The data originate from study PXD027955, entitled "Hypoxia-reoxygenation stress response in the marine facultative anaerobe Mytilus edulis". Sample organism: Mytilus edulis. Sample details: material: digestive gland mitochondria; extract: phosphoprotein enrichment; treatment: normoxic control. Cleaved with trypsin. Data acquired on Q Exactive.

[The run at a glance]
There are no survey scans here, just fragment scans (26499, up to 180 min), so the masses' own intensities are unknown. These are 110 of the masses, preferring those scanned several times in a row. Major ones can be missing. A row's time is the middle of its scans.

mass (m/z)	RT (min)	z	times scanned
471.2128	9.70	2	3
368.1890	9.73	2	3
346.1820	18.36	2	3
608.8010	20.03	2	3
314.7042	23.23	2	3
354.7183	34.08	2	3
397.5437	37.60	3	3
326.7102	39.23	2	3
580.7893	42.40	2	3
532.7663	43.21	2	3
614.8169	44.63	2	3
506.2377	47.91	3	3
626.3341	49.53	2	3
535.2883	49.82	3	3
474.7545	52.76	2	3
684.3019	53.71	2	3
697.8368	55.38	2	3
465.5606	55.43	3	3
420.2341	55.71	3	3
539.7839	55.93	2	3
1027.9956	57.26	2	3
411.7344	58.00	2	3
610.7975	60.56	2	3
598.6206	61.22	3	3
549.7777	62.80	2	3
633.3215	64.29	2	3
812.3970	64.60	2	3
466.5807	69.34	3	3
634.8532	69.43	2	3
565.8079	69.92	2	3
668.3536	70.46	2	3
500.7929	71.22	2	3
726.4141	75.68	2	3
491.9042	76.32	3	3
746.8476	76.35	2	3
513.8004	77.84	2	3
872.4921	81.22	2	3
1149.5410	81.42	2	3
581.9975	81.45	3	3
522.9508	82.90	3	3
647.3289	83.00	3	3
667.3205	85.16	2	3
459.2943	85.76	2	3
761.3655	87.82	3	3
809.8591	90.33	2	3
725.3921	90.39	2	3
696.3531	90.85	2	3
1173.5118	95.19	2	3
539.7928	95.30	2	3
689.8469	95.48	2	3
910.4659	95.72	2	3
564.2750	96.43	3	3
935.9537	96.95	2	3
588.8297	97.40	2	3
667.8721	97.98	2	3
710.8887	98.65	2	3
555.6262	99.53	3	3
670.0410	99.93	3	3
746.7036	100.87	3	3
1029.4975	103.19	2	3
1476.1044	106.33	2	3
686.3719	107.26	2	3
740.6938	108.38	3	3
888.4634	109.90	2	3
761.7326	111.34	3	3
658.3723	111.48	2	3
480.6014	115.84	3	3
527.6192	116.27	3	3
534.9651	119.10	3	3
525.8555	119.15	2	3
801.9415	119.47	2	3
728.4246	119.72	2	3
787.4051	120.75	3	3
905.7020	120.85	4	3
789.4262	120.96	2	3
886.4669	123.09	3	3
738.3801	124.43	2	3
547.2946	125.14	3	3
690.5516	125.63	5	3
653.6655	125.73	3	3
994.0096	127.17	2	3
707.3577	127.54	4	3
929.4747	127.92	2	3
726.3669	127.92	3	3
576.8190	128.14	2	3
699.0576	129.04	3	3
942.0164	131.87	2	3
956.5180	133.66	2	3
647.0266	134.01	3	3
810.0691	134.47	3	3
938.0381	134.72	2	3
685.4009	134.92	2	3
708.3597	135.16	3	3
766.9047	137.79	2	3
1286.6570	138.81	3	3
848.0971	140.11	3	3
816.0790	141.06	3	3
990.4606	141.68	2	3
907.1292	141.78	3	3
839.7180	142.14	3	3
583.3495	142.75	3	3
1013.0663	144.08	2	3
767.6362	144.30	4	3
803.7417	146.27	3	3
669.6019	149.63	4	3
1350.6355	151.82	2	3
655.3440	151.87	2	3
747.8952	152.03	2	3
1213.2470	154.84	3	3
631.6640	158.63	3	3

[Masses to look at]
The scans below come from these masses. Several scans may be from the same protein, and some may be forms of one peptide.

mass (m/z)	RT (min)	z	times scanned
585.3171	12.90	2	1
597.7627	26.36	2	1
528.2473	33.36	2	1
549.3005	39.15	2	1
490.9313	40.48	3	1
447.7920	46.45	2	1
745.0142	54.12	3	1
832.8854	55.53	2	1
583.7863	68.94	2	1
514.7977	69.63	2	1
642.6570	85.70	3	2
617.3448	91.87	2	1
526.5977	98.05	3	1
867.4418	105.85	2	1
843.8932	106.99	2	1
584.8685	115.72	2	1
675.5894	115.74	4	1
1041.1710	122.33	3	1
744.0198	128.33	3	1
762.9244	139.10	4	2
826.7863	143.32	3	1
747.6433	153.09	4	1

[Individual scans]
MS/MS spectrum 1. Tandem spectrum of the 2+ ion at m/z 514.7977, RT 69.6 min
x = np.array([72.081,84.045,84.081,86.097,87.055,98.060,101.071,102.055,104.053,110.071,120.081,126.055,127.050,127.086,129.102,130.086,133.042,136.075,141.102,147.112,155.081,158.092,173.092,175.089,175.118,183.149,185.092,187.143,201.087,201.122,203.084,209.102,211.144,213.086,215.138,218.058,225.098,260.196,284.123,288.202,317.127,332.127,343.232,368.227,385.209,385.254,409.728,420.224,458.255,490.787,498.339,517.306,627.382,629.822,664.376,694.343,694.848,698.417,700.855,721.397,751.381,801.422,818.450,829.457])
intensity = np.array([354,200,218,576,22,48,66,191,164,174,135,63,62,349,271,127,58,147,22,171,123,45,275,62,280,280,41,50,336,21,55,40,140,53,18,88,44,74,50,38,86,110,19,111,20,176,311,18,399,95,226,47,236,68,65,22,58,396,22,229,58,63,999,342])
Possible peptides:
1. LPPGFTQLR (0.99)
Source protein: SCRIB (MEDL_5101, A0A8S3Q6B9)
What each peak is: y1 at 175.118; y2 at 288.202; y4 at 517.306; y5 at 664.376; y6 at 721.397; y7 at 818.450; y7^2 at 409.728; y8^2 at 458.255; b2 at 211.144; y1-NH3 at 158.092; y7-NH3 at 801.422; a2 at 183.149; Q-NH3 immonium at 84.045; L/I immonium at 86.097; Q immonium at 101.071; F immonium at 120.081
Looks chimeric with: AEMAEIPLR [z=2] - b2 at 201.087; b3 at 332.127; y3 at 385.254; y4 at 498.339; y5 at 627.382; y6 at 698.417; y7 at 829.457

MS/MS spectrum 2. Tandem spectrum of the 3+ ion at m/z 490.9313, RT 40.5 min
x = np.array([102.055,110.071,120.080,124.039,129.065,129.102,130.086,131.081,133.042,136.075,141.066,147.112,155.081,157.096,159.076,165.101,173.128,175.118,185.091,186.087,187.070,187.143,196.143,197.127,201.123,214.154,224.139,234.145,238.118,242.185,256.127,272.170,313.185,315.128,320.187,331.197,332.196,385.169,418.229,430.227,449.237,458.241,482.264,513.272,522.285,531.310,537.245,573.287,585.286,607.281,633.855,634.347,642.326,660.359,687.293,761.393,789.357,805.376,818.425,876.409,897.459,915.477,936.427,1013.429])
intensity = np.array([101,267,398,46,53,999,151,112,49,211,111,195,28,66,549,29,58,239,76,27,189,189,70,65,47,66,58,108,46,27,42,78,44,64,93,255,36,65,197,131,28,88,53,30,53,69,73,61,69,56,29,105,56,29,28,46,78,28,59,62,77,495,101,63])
Possible peptides:
1. DAQIKPGTEISPSK (0.99)
Source protein: SCRIB (MEDL_5101, A0A8S3Q6B9)
What each peak is: y1 at 147.112; y2 at 234.145; y3 at 331.197; y4 at 418.229; y5 at 531.310; y6 at 660.359; y7 at 761.393; y8 at 818.425; y9 at 915.477; y9^2 at 458.241; y10^2 at 522.285; b2 at 187.070; b3 at 315.128; y1-H2O at 129.102; y1-NH3 at 130.086; y3-H2O at 313.185; y3-H2O^2 at 157.096; y9-H2O at 897.459; y9-H2O^2 at 449.237; y12-H2O^2 at 633.855; y12-NH3^2 at 634.347; a2 at 159.076; internal PGT-H2O at 238.118; internal PGT at 256.127; internal PGTE at 385.169; internal PGTEIS at 585.286; E immonium at 102.055

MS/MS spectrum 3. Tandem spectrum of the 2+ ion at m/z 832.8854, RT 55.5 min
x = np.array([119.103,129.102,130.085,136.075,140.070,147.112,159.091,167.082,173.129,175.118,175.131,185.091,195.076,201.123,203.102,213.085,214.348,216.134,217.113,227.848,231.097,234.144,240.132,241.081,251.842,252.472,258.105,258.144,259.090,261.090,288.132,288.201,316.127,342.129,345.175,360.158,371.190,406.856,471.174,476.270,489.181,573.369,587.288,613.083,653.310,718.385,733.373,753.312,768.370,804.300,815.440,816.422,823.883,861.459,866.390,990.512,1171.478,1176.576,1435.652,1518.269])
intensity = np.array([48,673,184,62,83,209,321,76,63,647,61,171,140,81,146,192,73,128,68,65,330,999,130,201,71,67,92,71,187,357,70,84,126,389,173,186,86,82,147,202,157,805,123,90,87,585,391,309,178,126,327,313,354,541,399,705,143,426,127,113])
Possible peptides:
1. ETEEWEKEQLESK (0.99)
Source protein: SCRIB (MEDL_5101, A0A8S3Q6B9)
What each peak is: y1 at 147.112; y2 at 234.144; y4 at 476.270; y6 at 733.373; y7 at 861.459; y8 at 990.512; y9 at 1176.576; y10^2 at 653.310; y12^2 at 768.370; b2 at 231.097; b4 at 489.181; b6 at 804.300; y1-H2O at 129.102; y1-NH3 at 130.085; y2-H2O at 216.134; y3-H2O at 345.175; b2-H2O at 213.085; b3-H2O at 342.129; b4-H2O at 471.174; b9-H2O at 1171.478; a2 at 203.102; precursor-H2O^2 at 823.883; internal EK-H2O at 240.132; internal EE-H2O at 241.081; internal EQ at 258.105; internal EK at 258.144; internal EE at 259.090; internal EW-CO at 288.132; internal EW at 316.127; internal EQL at 371.190; W immonium at 159.091

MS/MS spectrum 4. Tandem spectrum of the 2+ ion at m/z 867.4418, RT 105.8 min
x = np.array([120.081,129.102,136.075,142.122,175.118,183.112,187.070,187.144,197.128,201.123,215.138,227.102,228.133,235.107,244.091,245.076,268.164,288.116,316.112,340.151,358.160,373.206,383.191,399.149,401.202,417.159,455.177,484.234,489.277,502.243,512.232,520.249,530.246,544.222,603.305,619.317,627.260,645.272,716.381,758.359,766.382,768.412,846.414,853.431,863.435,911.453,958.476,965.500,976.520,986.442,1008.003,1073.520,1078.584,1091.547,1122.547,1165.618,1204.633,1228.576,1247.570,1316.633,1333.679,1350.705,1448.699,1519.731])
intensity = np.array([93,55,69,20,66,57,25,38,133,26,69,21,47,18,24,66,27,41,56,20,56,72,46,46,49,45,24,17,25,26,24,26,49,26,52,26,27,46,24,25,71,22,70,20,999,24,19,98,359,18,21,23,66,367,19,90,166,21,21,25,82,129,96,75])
Possible peptides: none found

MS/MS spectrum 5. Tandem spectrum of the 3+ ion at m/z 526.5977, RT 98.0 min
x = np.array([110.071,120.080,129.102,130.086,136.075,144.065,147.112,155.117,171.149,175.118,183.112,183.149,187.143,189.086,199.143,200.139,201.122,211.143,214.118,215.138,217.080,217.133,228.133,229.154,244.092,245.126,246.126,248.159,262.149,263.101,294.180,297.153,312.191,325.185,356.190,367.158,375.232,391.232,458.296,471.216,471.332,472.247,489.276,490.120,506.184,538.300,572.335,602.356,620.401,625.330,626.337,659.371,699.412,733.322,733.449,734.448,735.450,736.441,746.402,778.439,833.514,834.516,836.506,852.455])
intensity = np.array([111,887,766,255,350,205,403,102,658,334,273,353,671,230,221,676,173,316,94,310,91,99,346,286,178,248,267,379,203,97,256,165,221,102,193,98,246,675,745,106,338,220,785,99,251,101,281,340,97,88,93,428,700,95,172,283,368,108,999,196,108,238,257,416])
Possible peptides:
1. NLQDFDVSSNPLTK (0.99)
Source protein: SCRIB (MEDL_5101, A0A8S3Q6B9)
What each peak is: y1 at 147.112; y2 at 248.159; y4 at 458.296; y5 at 572.335; y6 at 659.371; y7 at 746.402; b2 at 228.133; b3 at 356.190; b4 at 471.216; b6 at 733.322; y1-H2O at 129.102; y1-NH3 at 130.086; a2 at 200.139; internal PLT-H2O at 294.180; internal PLT at 312.191; internal NPL at 325.185; internal QDFD at 506.184; F immonium at 120.080

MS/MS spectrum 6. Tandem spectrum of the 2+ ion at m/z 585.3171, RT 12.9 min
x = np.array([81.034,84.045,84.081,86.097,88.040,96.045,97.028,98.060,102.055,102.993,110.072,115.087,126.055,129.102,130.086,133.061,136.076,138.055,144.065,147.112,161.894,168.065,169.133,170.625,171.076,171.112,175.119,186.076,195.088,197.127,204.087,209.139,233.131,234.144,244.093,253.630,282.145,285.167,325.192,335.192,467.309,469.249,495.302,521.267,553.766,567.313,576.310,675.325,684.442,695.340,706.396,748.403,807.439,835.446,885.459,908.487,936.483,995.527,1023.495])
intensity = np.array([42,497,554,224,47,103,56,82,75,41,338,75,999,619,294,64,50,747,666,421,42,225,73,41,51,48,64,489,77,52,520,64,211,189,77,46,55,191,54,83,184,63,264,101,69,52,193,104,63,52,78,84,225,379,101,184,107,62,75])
Possible peptides:
1. GARPLPGGETSK (0.99)
Source protein: Staphylococcal nuclease domain-containing protein 1 (MEDL_57875, A0A8S3UID9)
What each peak is: y1 at 147.112; y2 at 234.144; y3 at 335.192; y7 at 675.325; y9 at 885.459; b3 at 285.167; b5 at 495.302; b7^2 at 325.192; b8 at 706.396; b9 at 835.446; b10 at 936.483; y1-H2O at 129.102; y1-NH3 at 130.086; a5 at 467.309; a9 at 807.439; a10 at 908.487; precursor-H2O^2 at 576.310; internal GGE at 244.093; E-H2O immonium at 84.045; K-NH3 immonium at 84.081; L/I immonium at 86.097; E immonium at 102.055

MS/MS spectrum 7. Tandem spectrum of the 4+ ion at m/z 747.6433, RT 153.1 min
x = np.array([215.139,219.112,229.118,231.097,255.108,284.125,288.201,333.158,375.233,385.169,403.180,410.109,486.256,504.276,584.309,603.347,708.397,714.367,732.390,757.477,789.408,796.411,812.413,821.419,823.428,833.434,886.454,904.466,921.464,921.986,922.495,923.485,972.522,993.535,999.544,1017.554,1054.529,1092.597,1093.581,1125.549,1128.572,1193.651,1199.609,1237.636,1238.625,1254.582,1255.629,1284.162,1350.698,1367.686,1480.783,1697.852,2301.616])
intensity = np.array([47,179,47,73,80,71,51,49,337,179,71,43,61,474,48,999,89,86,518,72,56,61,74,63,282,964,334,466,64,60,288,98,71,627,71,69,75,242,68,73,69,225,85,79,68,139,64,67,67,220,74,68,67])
Possible peptides:
1. AFGQSILDNQVVHFTLAELATEVESLR (0.90)
Source protein: AtuD (MEDL_7309, A0A8S3Q7W6)
What each peak is: y2 at 288.201; y3 at 375.233; y4 at 504.276; y5 at 603.347; y6 at 732.390; y7 at 833.434; y8 at 904.466; y9 at 1017.554; b2 at 219.112; b17^2 at 921.464; b21^2 at 1128.572; b25^2 at 1350.698; y6-H2O at 714.367; y8-H2O at 886.454; y9-H2O at 999.544; y11-H2O at 1199.609; y23-NH3^2 at 1284.162; b12-NH3 at 1255.629; internal TL at 215.139; internal LD at 229.118; internal TE at 231.097
Looks chimeric with: DSVTVAVDAVIYSR [z=2] - b4 at 403.180; y6 at 708.397; y7 at 823.428; y8 at 922.495; y9 at 993.535; y10 at 1092.597; y11 at 1193.651

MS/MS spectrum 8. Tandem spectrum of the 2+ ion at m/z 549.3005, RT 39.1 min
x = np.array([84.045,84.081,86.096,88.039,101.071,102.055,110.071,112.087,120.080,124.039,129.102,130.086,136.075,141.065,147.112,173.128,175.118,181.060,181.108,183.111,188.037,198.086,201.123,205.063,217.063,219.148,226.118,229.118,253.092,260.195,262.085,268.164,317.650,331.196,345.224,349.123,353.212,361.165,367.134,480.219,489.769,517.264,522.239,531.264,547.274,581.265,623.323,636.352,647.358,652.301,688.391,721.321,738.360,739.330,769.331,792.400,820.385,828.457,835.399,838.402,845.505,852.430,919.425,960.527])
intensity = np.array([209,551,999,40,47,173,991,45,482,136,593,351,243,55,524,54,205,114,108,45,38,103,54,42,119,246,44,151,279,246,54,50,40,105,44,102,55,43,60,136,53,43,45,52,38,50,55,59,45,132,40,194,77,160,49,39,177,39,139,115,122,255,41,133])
Possible peptides:
1. HDNLTASVIK (0.99)
Source protein: SCRIB (MEDL_5101, A0A8S3Q6B9)
What each peak is: y1 at 147.112; y2 at 260.195; y8 at 845.505; y9 at 960.527; b2 at 253.092; b3 at 367.134; b4 at 480.219; b5 at 581.265; b6 at 652.301; b7 at 739.330; b8 at 838.402; y1-H2O at 129.102; y1-NH3 at 130.086; b3-H2O at 349.123; b6-H2O^2 at 317.650; b7-H2O at 721.321; b7-H2O^2 at 361.165; b8-H2O at 820.385; K-NH3 immonium at 84.081; L/I immonium at 86.096; D immonium at 88.039; H immonium at 110.071

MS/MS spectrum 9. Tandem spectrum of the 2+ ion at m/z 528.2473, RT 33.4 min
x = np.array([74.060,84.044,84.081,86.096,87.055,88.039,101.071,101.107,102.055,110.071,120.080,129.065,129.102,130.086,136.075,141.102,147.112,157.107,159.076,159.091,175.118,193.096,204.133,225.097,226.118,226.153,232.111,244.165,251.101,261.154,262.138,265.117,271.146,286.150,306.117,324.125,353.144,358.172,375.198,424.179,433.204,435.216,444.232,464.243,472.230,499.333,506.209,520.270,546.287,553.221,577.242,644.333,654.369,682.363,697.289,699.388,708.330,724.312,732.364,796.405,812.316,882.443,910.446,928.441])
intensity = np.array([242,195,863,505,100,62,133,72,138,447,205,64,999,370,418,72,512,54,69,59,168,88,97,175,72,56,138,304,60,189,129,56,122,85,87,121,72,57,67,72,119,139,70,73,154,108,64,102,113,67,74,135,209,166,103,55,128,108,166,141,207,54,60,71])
Possible peptides:
1. GEHWLGNDK (0.99)
Source protein: Fibrinogen C-terminal domain-containing protein (MEDL_17380, A0A8S3RCM2)
What each peak is: y1 at 147.112; y2 at 262.138; y4 at 433.204; y5 at 546.287; y6 at 732.364; y7^2 at 435.216; b3 at 324.125; y1-H2O at 129.102; y1-NH3 at 130.086; y3-H2O at 358.172; b3-H2O at 306.117; a2 at 159.076; E-H2O immonium at 84.044; K-NH3 immonium at 84.081; L/I immonium at 86.096; N immonium at 87.055; D immonium at 88.039; K immonium at 101.107; E immonium at 102.055; H immonium at 110.071; W immonium at 159.091
Looks chimeric with: REWPINGGK [z=2] - y2 at 204.133; y3 at 261.154; b2 at 286.150; y4 at 375.198; b3 at 472.230; b5 at 682.363; b6 at 796.405; b8 at 910.446

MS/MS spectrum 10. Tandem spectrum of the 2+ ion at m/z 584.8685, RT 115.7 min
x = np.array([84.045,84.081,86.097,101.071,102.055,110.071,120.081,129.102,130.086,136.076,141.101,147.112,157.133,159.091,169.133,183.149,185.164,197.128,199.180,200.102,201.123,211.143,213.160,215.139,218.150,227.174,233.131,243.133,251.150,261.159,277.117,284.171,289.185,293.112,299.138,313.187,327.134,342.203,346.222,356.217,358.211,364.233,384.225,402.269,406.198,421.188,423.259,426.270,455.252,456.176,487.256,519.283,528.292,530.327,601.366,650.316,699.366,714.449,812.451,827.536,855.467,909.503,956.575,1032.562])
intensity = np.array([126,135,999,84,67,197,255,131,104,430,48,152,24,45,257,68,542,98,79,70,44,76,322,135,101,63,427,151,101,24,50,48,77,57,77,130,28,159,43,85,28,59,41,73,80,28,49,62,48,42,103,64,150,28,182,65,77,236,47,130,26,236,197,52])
Possible peptides:
1. VLEILAQIAAK (0.99)
Source protein: SCRIB (MEDL_5101, A0A8S3Q6B9)
What each peak is: y1 at 147.112; y2 at 218.150; y3 at 289.185; y4 at 402.269; y5 at 530.327; y6 at 601.366; y7 at 714.449; y8 at 827.536; y9 at 956.575; b2 at 213.160; b3 at 342.203; y1-H2O at 129.102; y1-NH3 at 130.086; y2-NH3 at 201.123; a2 at 185.164; internal IL-CO at 199.180; internal AQ at 200.102; internal LE-CO at 215.139; internal IL at 227.174; internal LE at 243.133; internal LAQ at 313.187; internal LEI at 356.217; internal AQIA at 384.225; internal ILAQ at 426.270; E-H2O immonium at 84.045; K-NH3 immonium at 84.081; L/I immonium at 86.097; Q immonium at 101.071; E immonium at 102.055

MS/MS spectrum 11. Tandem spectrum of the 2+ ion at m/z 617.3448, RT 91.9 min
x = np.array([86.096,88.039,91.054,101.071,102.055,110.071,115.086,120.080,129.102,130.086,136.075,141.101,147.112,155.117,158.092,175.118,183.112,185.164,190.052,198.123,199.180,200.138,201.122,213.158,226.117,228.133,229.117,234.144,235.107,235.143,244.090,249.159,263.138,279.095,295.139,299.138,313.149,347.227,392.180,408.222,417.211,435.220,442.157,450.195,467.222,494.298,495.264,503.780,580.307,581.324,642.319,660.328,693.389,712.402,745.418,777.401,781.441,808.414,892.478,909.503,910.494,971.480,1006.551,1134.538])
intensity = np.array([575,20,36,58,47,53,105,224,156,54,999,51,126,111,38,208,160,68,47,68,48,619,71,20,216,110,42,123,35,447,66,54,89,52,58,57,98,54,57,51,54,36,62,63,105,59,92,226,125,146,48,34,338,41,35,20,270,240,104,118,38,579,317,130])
Possible peptides:
1. NLPQSISFLSK (0.99)
Source protein: SCRIB (MEDL_5101, A0A8S3Q6B9)
What each peak is: y1 at 147.112; y2 at 234.144; y3 at 347.227; y4 at 494.298; y5 at 581.324; y7 at 781.441; y8 at 909.503; y9 at 1006.551; y9^2 at 503.780; b2 at 228.133; y1-H2O at 129.102; y1-NH3 at 130.086; y8-NH3 at 892.478; y9-NH3^2 at 495.264; a2 at 200.138; internal PQS-H2O at 295.139; internal PQS at 313.149; internal SISF at 435.220; internal PQSISF at 660.328; L/I immonium at 86.096; Q immonium at 101.071; F immonium at 120.080
Looks chimeric with: VYYDLIYER [z=2] - y1 at 175.118; b2 at 263.138; y3 at 467.222; y4 at 580.307; y5 at 693.389; y6 at 808.414; y7 at 971.480; y8 at 1134.538

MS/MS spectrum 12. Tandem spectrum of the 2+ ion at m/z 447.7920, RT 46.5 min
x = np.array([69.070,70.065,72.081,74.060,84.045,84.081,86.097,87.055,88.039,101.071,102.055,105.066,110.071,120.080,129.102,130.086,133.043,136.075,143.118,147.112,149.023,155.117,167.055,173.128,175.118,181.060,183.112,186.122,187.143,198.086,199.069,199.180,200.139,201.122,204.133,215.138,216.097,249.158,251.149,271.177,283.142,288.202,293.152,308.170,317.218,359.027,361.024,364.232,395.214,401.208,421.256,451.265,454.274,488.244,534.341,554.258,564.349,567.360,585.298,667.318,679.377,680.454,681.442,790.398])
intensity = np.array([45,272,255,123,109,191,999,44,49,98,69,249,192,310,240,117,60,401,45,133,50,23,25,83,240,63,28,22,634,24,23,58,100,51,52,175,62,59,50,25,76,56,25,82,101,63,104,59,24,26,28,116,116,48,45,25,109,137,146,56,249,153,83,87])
Possible peptides:
1. TLIIHGLK (0.98)
Source protein: BPHL (MEDL_25246, A0A8S3RQD6)
What each peak is: y1 at 147.112; y3 at 317.218; y4 at 454.274; y5 at 567.360; b2 at 215.138; y1-H2O at 129.102; y1-NH3 at 130.086; a1 at 74.060; a2 at 187.143; internal IHG at 308.170; internal IIH at 364.232; internal IIHG at 421.256; K-NH3 immonium at 84.081; L/I immonium at 86.097; H immonium at 110.071

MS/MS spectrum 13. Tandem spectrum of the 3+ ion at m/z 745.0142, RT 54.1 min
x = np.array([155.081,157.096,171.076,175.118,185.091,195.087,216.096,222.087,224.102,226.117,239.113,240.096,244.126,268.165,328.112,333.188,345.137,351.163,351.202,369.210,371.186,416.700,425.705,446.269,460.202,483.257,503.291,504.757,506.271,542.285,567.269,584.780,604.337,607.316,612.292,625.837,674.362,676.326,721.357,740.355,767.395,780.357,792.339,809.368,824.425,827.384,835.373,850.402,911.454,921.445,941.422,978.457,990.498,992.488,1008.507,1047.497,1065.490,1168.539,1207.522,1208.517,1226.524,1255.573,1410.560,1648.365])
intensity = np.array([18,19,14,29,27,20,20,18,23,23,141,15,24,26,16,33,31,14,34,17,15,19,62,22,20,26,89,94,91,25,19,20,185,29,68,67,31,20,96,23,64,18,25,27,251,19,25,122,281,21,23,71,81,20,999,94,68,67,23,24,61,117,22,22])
Possible peptides:
1. THPGITNEQSC[Carbamidomethyl]PSGYTGLASR (0.75)
2. something else (0.25)
What each peak is: y1 at 175.118; y3 at 333.188; y4 at 446.269; y5 at 503.291; y6 at 604.337; y7 at 767.395; y8 at 824.425; y9 at 911.454; y10 at 1008.507; y10^2 at 504.757; y11 at 1168.539; y11^2 at 584.780; y12 at 1255.573; b2 at 239.113; b5 at 506.271; b6 at 607.316; b7 at 721.357; b8 at 850.402; b8^2 at 425.705; b9 at 978.457; b10 at 1065.490; y10-H2O at 990.498; b8-H2O^2 at 416.700; b10-H2O at 1047.497; b11-H2O at 1207.522; internal PG at 155.081; internal PS-CO at 157.096; internal PS at 185.091; internal TN at 216.096; internal PGI at 268.165; internal TNE at 345.137; internal PGIT at 369.210; internal PGITN at 483.257; internal PGITNE at 612.292; b11-H2O M+1 at 1208.517

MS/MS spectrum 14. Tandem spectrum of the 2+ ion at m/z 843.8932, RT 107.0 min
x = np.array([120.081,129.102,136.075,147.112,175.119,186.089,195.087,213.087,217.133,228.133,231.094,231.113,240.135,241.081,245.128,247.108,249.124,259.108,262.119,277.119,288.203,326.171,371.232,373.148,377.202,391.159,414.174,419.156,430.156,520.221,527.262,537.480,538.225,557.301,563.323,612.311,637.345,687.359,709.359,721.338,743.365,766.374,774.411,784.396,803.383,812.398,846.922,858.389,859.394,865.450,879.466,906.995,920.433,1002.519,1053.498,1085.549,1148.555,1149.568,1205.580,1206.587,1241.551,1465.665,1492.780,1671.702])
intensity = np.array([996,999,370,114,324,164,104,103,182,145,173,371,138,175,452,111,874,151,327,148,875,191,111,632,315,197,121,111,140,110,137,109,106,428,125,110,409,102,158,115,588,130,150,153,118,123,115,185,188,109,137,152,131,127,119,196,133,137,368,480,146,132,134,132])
Possible peptides:
1. EFNFM[Oxidation]VEHFLKET (0.99)
Source protein: BPHL (MEDL_25246, A0A8S3RQD6)
What each peak is: y3 at 377.202; y5 at 637.345; y6 at 774.411; y8 at 1002.519; y9 at 1149.568; b2 at 277.119; b3 at 391.159; b4 at 538.225; y2-H2O at 231.094; b2-H2O at 259.108; b3-H2O at 373.148; b4-H2O at 520.221; a2 at 249.124; internal EHF at 414.174; internal EHFL at 527.262; F immonium at 120.081

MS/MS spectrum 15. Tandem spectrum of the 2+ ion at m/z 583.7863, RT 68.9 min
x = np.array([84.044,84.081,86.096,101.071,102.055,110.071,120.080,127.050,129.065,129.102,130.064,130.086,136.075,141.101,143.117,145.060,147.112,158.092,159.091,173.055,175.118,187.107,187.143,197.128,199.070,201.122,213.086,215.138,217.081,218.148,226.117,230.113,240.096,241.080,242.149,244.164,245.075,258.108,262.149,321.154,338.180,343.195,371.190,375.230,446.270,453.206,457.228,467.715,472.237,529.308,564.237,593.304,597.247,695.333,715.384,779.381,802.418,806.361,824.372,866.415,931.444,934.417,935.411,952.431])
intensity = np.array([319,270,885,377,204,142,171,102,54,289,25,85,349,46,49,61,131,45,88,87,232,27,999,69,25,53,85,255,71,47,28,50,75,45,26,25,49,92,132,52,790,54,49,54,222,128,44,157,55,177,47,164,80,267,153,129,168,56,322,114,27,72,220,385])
Possible peptides:
1. TLQEIEDYR (0.99)
Source protein: SCFD1 (MEDL_16854, A0A8S3R009)
What each peak is: y1 at 175.118; y2 at 338.180; y3 at 453.206; y5 at 695.333; y6 at 824.372; y7 at 952.431; b2 at 215.138; b3 at 343.195; b4 at 472.237; y1-NH3 at 158.092; y2-NH3 at 321.154; y4-H2O at 564.237; y6-H2O at 806.361; y7-H2O at 934.417; y7-NH3 at 935.411; y7-H2O^2 at 467.715; b2-H2O at 197.128; a2 at 187.143; internal ED-CO at 217.081; internal QE-CO at 230.113; internal QE-H2O at 240.096; internal LQ at 242.149; internal ED at 245.075; internal QE at 258.108; internal LQE at 371.190; E-H2O immonium at 84.044; L/I immonium at 86.096; Q immonium at 101.071; E immonium at 102.055; Y immonium at 136.075

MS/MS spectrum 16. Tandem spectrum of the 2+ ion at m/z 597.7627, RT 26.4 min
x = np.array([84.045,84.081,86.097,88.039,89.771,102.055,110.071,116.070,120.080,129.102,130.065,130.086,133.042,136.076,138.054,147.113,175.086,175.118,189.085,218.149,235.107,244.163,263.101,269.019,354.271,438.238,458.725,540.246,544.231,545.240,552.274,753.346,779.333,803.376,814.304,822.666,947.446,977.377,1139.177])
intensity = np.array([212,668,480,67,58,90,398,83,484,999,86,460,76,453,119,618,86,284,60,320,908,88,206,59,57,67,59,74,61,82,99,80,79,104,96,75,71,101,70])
Possible peptides:
1. DFENHNGYAK (0.99)
Source protein: Fibrinogen C-terminal domain-containing protein (MEDL_17380, A0A8S3RCM2)
What each peak is: y1 at 147.113; y2 at 218.149; y4 at 438.238; y5 at 552.274; y7 at 803.376; y9^2 at 540.246; b2 at 263.101; b7 at 814.304; b8 at 977.377; y1-H2O at 129.102; y1-NH3 at 130.086; a1 at 88.039; a2 at 235.107; E-H2O immonium at 84.045; K-NH3 immonium at 84.081; E immonium at 102.055; H immonium at 110.071; F immonium at 120.080; Y immonium at 136.076

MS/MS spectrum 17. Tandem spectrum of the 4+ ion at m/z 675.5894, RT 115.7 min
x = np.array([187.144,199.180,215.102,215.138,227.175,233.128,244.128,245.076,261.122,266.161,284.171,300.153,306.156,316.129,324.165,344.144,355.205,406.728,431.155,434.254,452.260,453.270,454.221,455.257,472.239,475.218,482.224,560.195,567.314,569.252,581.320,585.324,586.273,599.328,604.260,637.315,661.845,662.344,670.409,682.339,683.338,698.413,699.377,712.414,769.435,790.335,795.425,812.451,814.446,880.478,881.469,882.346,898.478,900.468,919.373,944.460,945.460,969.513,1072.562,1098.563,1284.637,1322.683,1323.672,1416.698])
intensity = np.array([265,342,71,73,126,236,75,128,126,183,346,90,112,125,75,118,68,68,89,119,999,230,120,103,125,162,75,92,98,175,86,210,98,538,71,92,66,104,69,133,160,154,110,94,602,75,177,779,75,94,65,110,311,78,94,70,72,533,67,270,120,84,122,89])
Possible peptides:
1. IIDKDINPYVDEWEAEGIFPAHK (0.99)
Source protein: AtuD (MEDL_7309, A0A8S3Q7W6)
What each peak is: y2 at 284.171; y3 at 355.205; y4 at 452.260; y5 at 599.328; y6 at 712.414; y7 at 769.435; y8 at 898.478; y9 at 969.513; y10 at 1098.563; y11 at 1284.637; y16^2 at 944.460; b2 at 227.175; b5 at 585.324; b6 at 698.413; b7 at 812.451; b7^2 at 406.728; b8^2 at 455.257; b9 at 1072.562; y2-H2O at 266.161; y4-H2O at 434.254; y8-H2O at 880.478; b4-NH3 at 453.270; b5-H2O at 567.314; b7-NH3 at 795.425; a2 at 199.180; a6 at 670.409; internal VD at 215.102; internal PY-CO at 233.128; internal DK at 244.128; internal DE at 245.076; internal PY at 261.122; internal EGI at 300.153; internal PAH at 306.156; internal EW at 316.129; internal VDE at 344.144; internal DEW at 431.155; internal IDKD at 472.239; internal PYVD at 475.218; internal DEWE at 560.195; internal PYVDE at 604.260; internal PYVDEW at 790.335

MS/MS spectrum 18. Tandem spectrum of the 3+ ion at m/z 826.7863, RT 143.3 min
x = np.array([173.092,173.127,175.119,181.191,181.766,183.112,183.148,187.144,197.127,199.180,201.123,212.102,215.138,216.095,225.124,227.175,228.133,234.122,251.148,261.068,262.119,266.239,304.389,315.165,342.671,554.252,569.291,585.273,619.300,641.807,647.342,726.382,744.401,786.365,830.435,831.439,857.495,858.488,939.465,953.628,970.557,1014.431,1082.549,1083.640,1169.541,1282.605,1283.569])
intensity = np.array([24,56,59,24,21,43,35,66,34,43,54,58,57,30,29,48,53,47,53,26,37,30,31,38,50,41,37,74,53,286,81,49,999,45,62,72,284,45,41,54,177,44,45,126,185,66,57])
Possible peptides:
1. LHFETTGDGPNIILLLPGALGSSR (0.90)
Source protein: BPHL (MEDL_25246, A0A8S3RQD6)
What each peak is: y1 at 175.119; y7 at 647.342; y8 at 744.401; y9 at 857.495; y10 at 970.557; y11 at 1083.640; b2 at 251.148; b7 at 786.365; b11 at 1169.541; b11^2 at 585.273; b12 at 1282.605; b12^2 at 641.807; y8-H2O at 726.382; internal II-CO at 199.180; internal PN at 212.102; internal II at 227.175; internal NI at 228.133

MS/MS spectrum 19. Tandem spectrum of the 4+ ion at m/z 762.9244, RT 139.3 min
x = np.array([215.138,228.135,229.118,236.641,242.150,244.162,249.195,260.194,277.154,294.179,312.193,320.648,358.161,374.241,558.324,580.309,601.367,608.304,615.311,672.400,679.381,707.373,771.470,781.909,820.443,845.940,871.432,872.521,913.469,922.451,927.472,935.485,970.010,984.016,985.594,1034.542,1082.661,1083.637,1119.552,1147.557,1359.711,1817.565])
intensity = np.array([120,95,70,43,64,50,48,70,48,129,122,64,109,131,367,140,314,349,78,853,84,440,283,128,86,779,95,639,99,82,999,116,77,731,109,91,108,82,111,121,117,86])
Possible peptides:
1. LEDLHVLDVSGNRLEYLPITVANLNLK (0.99)
Source protein: SCRIB (MEDL_5101, A0A8S3Q6B9)
What each peak is: y2 at 260.194; y3 at 374.241; y4^2 at 244.162; y5 at 601.367; y6 at 672.400; y7 at 771.470; y8 at 872.521; y9 at 985.594; y10 at 1082.661; b3 at 358.161; b5 at 608.304; b6 at 707.373; b7 at 820.443; b8 at 935.485; b9 at 1034.542; b15^2 at 845.940; b16^2 at 927.472; b17^2 at 984.016; a2 at 215.138; a5 at 580.309; a6 at 679.381; internal NL at 228.135; internal DL at 229.118; internal YL at 277.154; internal PIT-H2O at 294.179; internal PIT at 312.193

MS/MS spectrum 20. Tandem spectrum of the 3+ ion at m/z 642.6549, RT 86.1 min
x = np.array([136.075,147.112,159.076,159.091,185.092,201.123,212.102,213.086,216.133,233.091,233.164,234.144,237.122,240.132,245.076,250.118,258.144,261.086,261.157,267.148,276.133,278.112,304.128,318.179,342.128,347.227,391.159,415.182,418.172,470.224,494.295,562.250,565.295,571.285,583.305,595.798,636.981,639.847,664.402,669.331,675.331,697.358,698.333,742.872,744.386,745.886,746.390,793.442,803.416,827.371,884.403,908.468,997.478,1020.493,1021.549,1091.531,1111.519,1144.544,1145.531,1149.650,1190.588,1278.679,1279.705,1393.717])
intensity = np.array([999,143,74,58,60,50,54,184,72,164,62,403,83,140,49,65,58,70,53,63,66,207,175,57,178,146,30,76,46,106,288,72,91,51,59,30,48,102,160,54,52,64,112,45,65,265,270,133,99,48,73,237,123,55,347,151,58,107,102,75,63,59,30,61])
Possible peptides:
1. GTYNPDEKLDEGIFISK (0.99)
Source protein: SCRIB (MEDL_5101, A0A8S3Q6B9)
What each peak is: y1 at 147.112; y2 at 234.144; y3 at 347.227; y4 at 494.295; y6 at 664.402; y7 at 793.442; y8 at 908.468; y9 at 1021.549; y10 at 1149.650; y11 at 1278.679; y11^2 at 639.847; y12 at 1393.717; y12^2 at 697.358; y13^2 at 745.886; b2 at 159.076; y2-H2O at 216.133; b3-H2O at 304.128; b4-H2O at 418.172; precursor-NH3^3 at 636.981; internal PD-CO at 185.092; internal IS at 201.123; internal NP at 212.102; internal PD at 213.086; internal IF-CO at 233.164; internal EK-H2O at 240.132; internal DE at 245.076; internal YN-CO at 250.118; internal EK at 258.144; internal IF at 261.157; internal YN at 278.112; internal GIF at 318.179; internal PDE at 342.128; internal LDEG at 415.182; internal PDEK at 470.224; internal PDEKL at 583.305; internal PDEKLD at 698.333; Y immonium at 136.075; y13^2 M+1 at 746.390

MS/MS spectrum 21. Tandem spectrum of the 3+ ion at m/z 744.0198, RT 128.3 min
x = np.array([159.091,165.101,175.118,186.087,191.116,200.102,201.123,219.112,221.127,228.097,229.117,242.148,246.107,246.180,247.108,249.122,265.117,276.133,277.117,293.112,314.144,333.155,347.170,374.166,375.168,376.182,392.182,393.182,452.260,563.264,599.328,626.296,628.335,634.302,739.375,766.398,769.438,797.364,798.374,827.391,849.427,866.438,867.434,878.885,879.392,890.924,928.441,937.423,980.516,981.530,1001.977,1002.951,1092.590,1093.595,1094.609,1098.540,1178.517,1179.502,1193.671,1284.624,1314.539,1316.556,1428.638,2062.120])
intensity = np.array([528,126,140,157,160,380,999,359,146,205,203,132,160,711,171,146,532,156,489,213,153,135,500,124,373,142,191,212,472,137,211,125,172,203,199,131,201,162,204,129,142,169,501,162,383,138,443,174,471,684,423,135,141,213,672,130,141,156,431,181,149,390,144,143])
Against scan 17, the neutral mass is about 469.29 Da lighter. The peaks in common include scan 17's y4, y5, y7, y10 and y11. Shifted by that mass: that scan's b6 to 229.117 (b2 here).
Possible peptides:
1. DINPYVDEWEAEGIFPAHK (0.85)
2. something else (0.15)
Source protein: AtuD (MEDL_7309, A0A8S3Q7W6)
What each peak is: y4 at 452.260; y5 at 599.328; y7 at 769.438; y10 at 1098.540; y11 at 1284.624; b2 at 229.117; y11-NH3^2 at 634.302; b11-H2O at 1314.539; a2 at 201.123; W immonium at 159.091

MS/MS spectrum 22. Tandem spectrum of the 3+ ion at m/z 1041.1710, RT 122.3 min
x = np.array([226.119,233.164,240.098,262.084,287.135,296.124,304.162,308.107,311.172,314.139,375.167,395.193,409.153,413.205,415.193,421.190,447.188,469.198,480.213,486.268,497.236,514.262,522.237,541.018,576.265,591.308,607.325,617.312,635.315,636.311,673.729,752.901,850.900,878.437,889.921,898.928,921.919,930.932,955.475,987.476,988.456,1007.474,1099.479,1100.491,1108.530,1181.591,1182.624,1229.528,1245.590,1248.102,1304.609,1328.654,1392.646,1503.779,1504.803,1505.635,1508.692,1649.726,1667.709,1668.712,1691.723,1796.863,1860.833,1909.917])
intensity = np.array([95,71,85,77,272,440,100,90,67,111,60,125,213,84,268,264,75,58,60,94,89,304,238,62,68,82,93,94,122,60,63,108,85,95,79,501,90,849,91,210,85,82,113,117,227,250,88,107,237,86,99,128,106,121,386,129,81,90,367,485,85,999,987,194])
Possible peptides:
1. TGQQVLTC[Carbamidomethyl]FLLPQQDFHTESM[Oxidation]ENLLR (0.90)
Source protein: SCRIB (MEDL_5101, A0A8S3Q6B9)
What each peak is: y7 at 878.437; y8 at 1007.474; y9 at 1108.530; y10 at 1245.590; y11 at 1392.646; y15 at 1860.833; y15^2 at 930.932; y16^2 at 987.476; y20^2 at 1248.102; y21^2 at 1304.609; b3 at 287.135; b4 at 415.193; b5 at 514.262; y10-CH4SO at 1181.591; y11-CH4SO at 1328.654; y15-CH4SO at 1796.863; y15-CH4SO^2 at 898.928; y15-H2O^2 at 921.919; y16-CH4SO^2 at 955.475; b5-NH3 at 497.236; a5 at 486.268; internal LTC[Carbamidomethyl] at 375.167; internal TC[Carbamidomethyl]F at 409.153; internal C[Carbamidomethyl]FL at 421.190; internal LTC[Carbamidomethyl]F at 522.237

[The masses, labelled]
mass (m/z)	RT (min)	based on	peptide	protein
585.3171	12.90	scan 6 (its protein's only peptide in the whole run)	GARPLPGGETSK	Staphylococcal nuclease domain-containing protein 1 (A0A8S3UID9) (rests on one peptide)
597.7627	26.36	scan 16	DFENHNGYAK	Fibrinogen C-terminal domain-containing protein (A0A8S3RCM2)
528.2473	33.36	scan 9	GEHWLGNDK	Fibrinogen C-terminal domain-containing protein (A0A8S3RCM2)
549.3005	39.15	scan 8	HDNLTASVIK	SCRIB (A0A8S3Q6B9)
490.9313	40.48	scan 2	DAQIKPGTEISPSK	SCRIB (A0A8S3Q6B9)
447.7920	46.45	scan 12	TLIIHGLK	BPHL (A0A8S3RQD6)
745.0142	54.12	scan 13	THPGITNEQSC[Carbamidomethyl]PSGYTGLASR (uncertain)	-
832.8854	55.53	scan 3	ETEEWEKEQLESK	SCRIB (A0A8S3Q6B9)
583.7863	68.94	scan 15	TLQEIEDYR	SCFD1 (A0A8S3R009)
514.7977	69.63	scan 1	LPPGFTQLR	SCRIB (A0A8S3Q6B9)
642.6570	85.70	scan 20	GTYNPDEKLDEGIFISK	SCRIB (A0A8S3Q6B9)
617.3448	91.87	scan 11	NLPQSISFLSK	SCRIB (A0A8S3Q6B9)
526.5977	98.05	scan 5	NLQDFDVSSNPLTK	SCRIB (A0A8S3Q6B9)
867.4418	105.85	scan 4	unknown	-
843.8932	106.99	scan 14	EFNFM[Oxidation]VEHFLKET	BPHL (A0A8S3RQD6)
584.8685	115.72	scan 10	VLEILAQIAAK	SCRIB (A0A8S3Q6B9)
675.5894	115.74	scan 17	IIDKDINPYVDEWEAEGIFPAHK	AtuD (A0A8S3Q7W6)
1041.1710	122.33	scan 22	TGQQVLTC[Carbamidomethyl]FLLPQQDFHTESM[Oxidation]ENLLR	SCRIB (A0A8S3Q6B9)
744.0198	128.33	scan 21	DINPYVDEWEAEGIFPAHK	AtuD (A0A8S3Q7W6)
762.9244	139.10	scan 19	LEDLHVLDVSGNRLEYLPITVANLNLK	SCRIB (A0A8S3Q6B9)
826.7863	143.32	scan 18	LHFETTGDGPNIILLLPGALGSSR	BPHL (A0A8S3RQD6)
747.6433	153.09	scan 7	AFGQSILDNQVVHFTLAELATEVESLR	AtuD (A0A8S3Q7W6)

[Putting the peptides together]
- Scans 1, 2, 3, 5, 8, 10, 11, 19, 20 and 22: 10 peptides of SCRIB (MEDL_5101, A0A8S3Q6B9). These scans cover residues 31-53, 90-100, 282-308, 331-356, 612-622, 1141-1157, 1259-1271, 1277-1290 and 1418-1427 of its 1751 residues.
- Scans 7, 17 and 21: 3 peptides of AtuD (MEDL_7309, A0A8S3Q7W6). These scans cover residues 53-75 and 306-332 of its 423 residues.
- Scans 9 and 16: 2 peptides of Fibrinogen C-terminal domain-containing protein (MEDL_17380, A0A8S3RCM2). These scans cover residues 123-131 and 149-158 of its 265 residues.
- Scans 12, 14 and 18: 3 peptides of BPHL (MEDL_25246, A0A8S3RQD6). These scans cover residues 77-100, 262-269 and 307-319 of its 319 residues.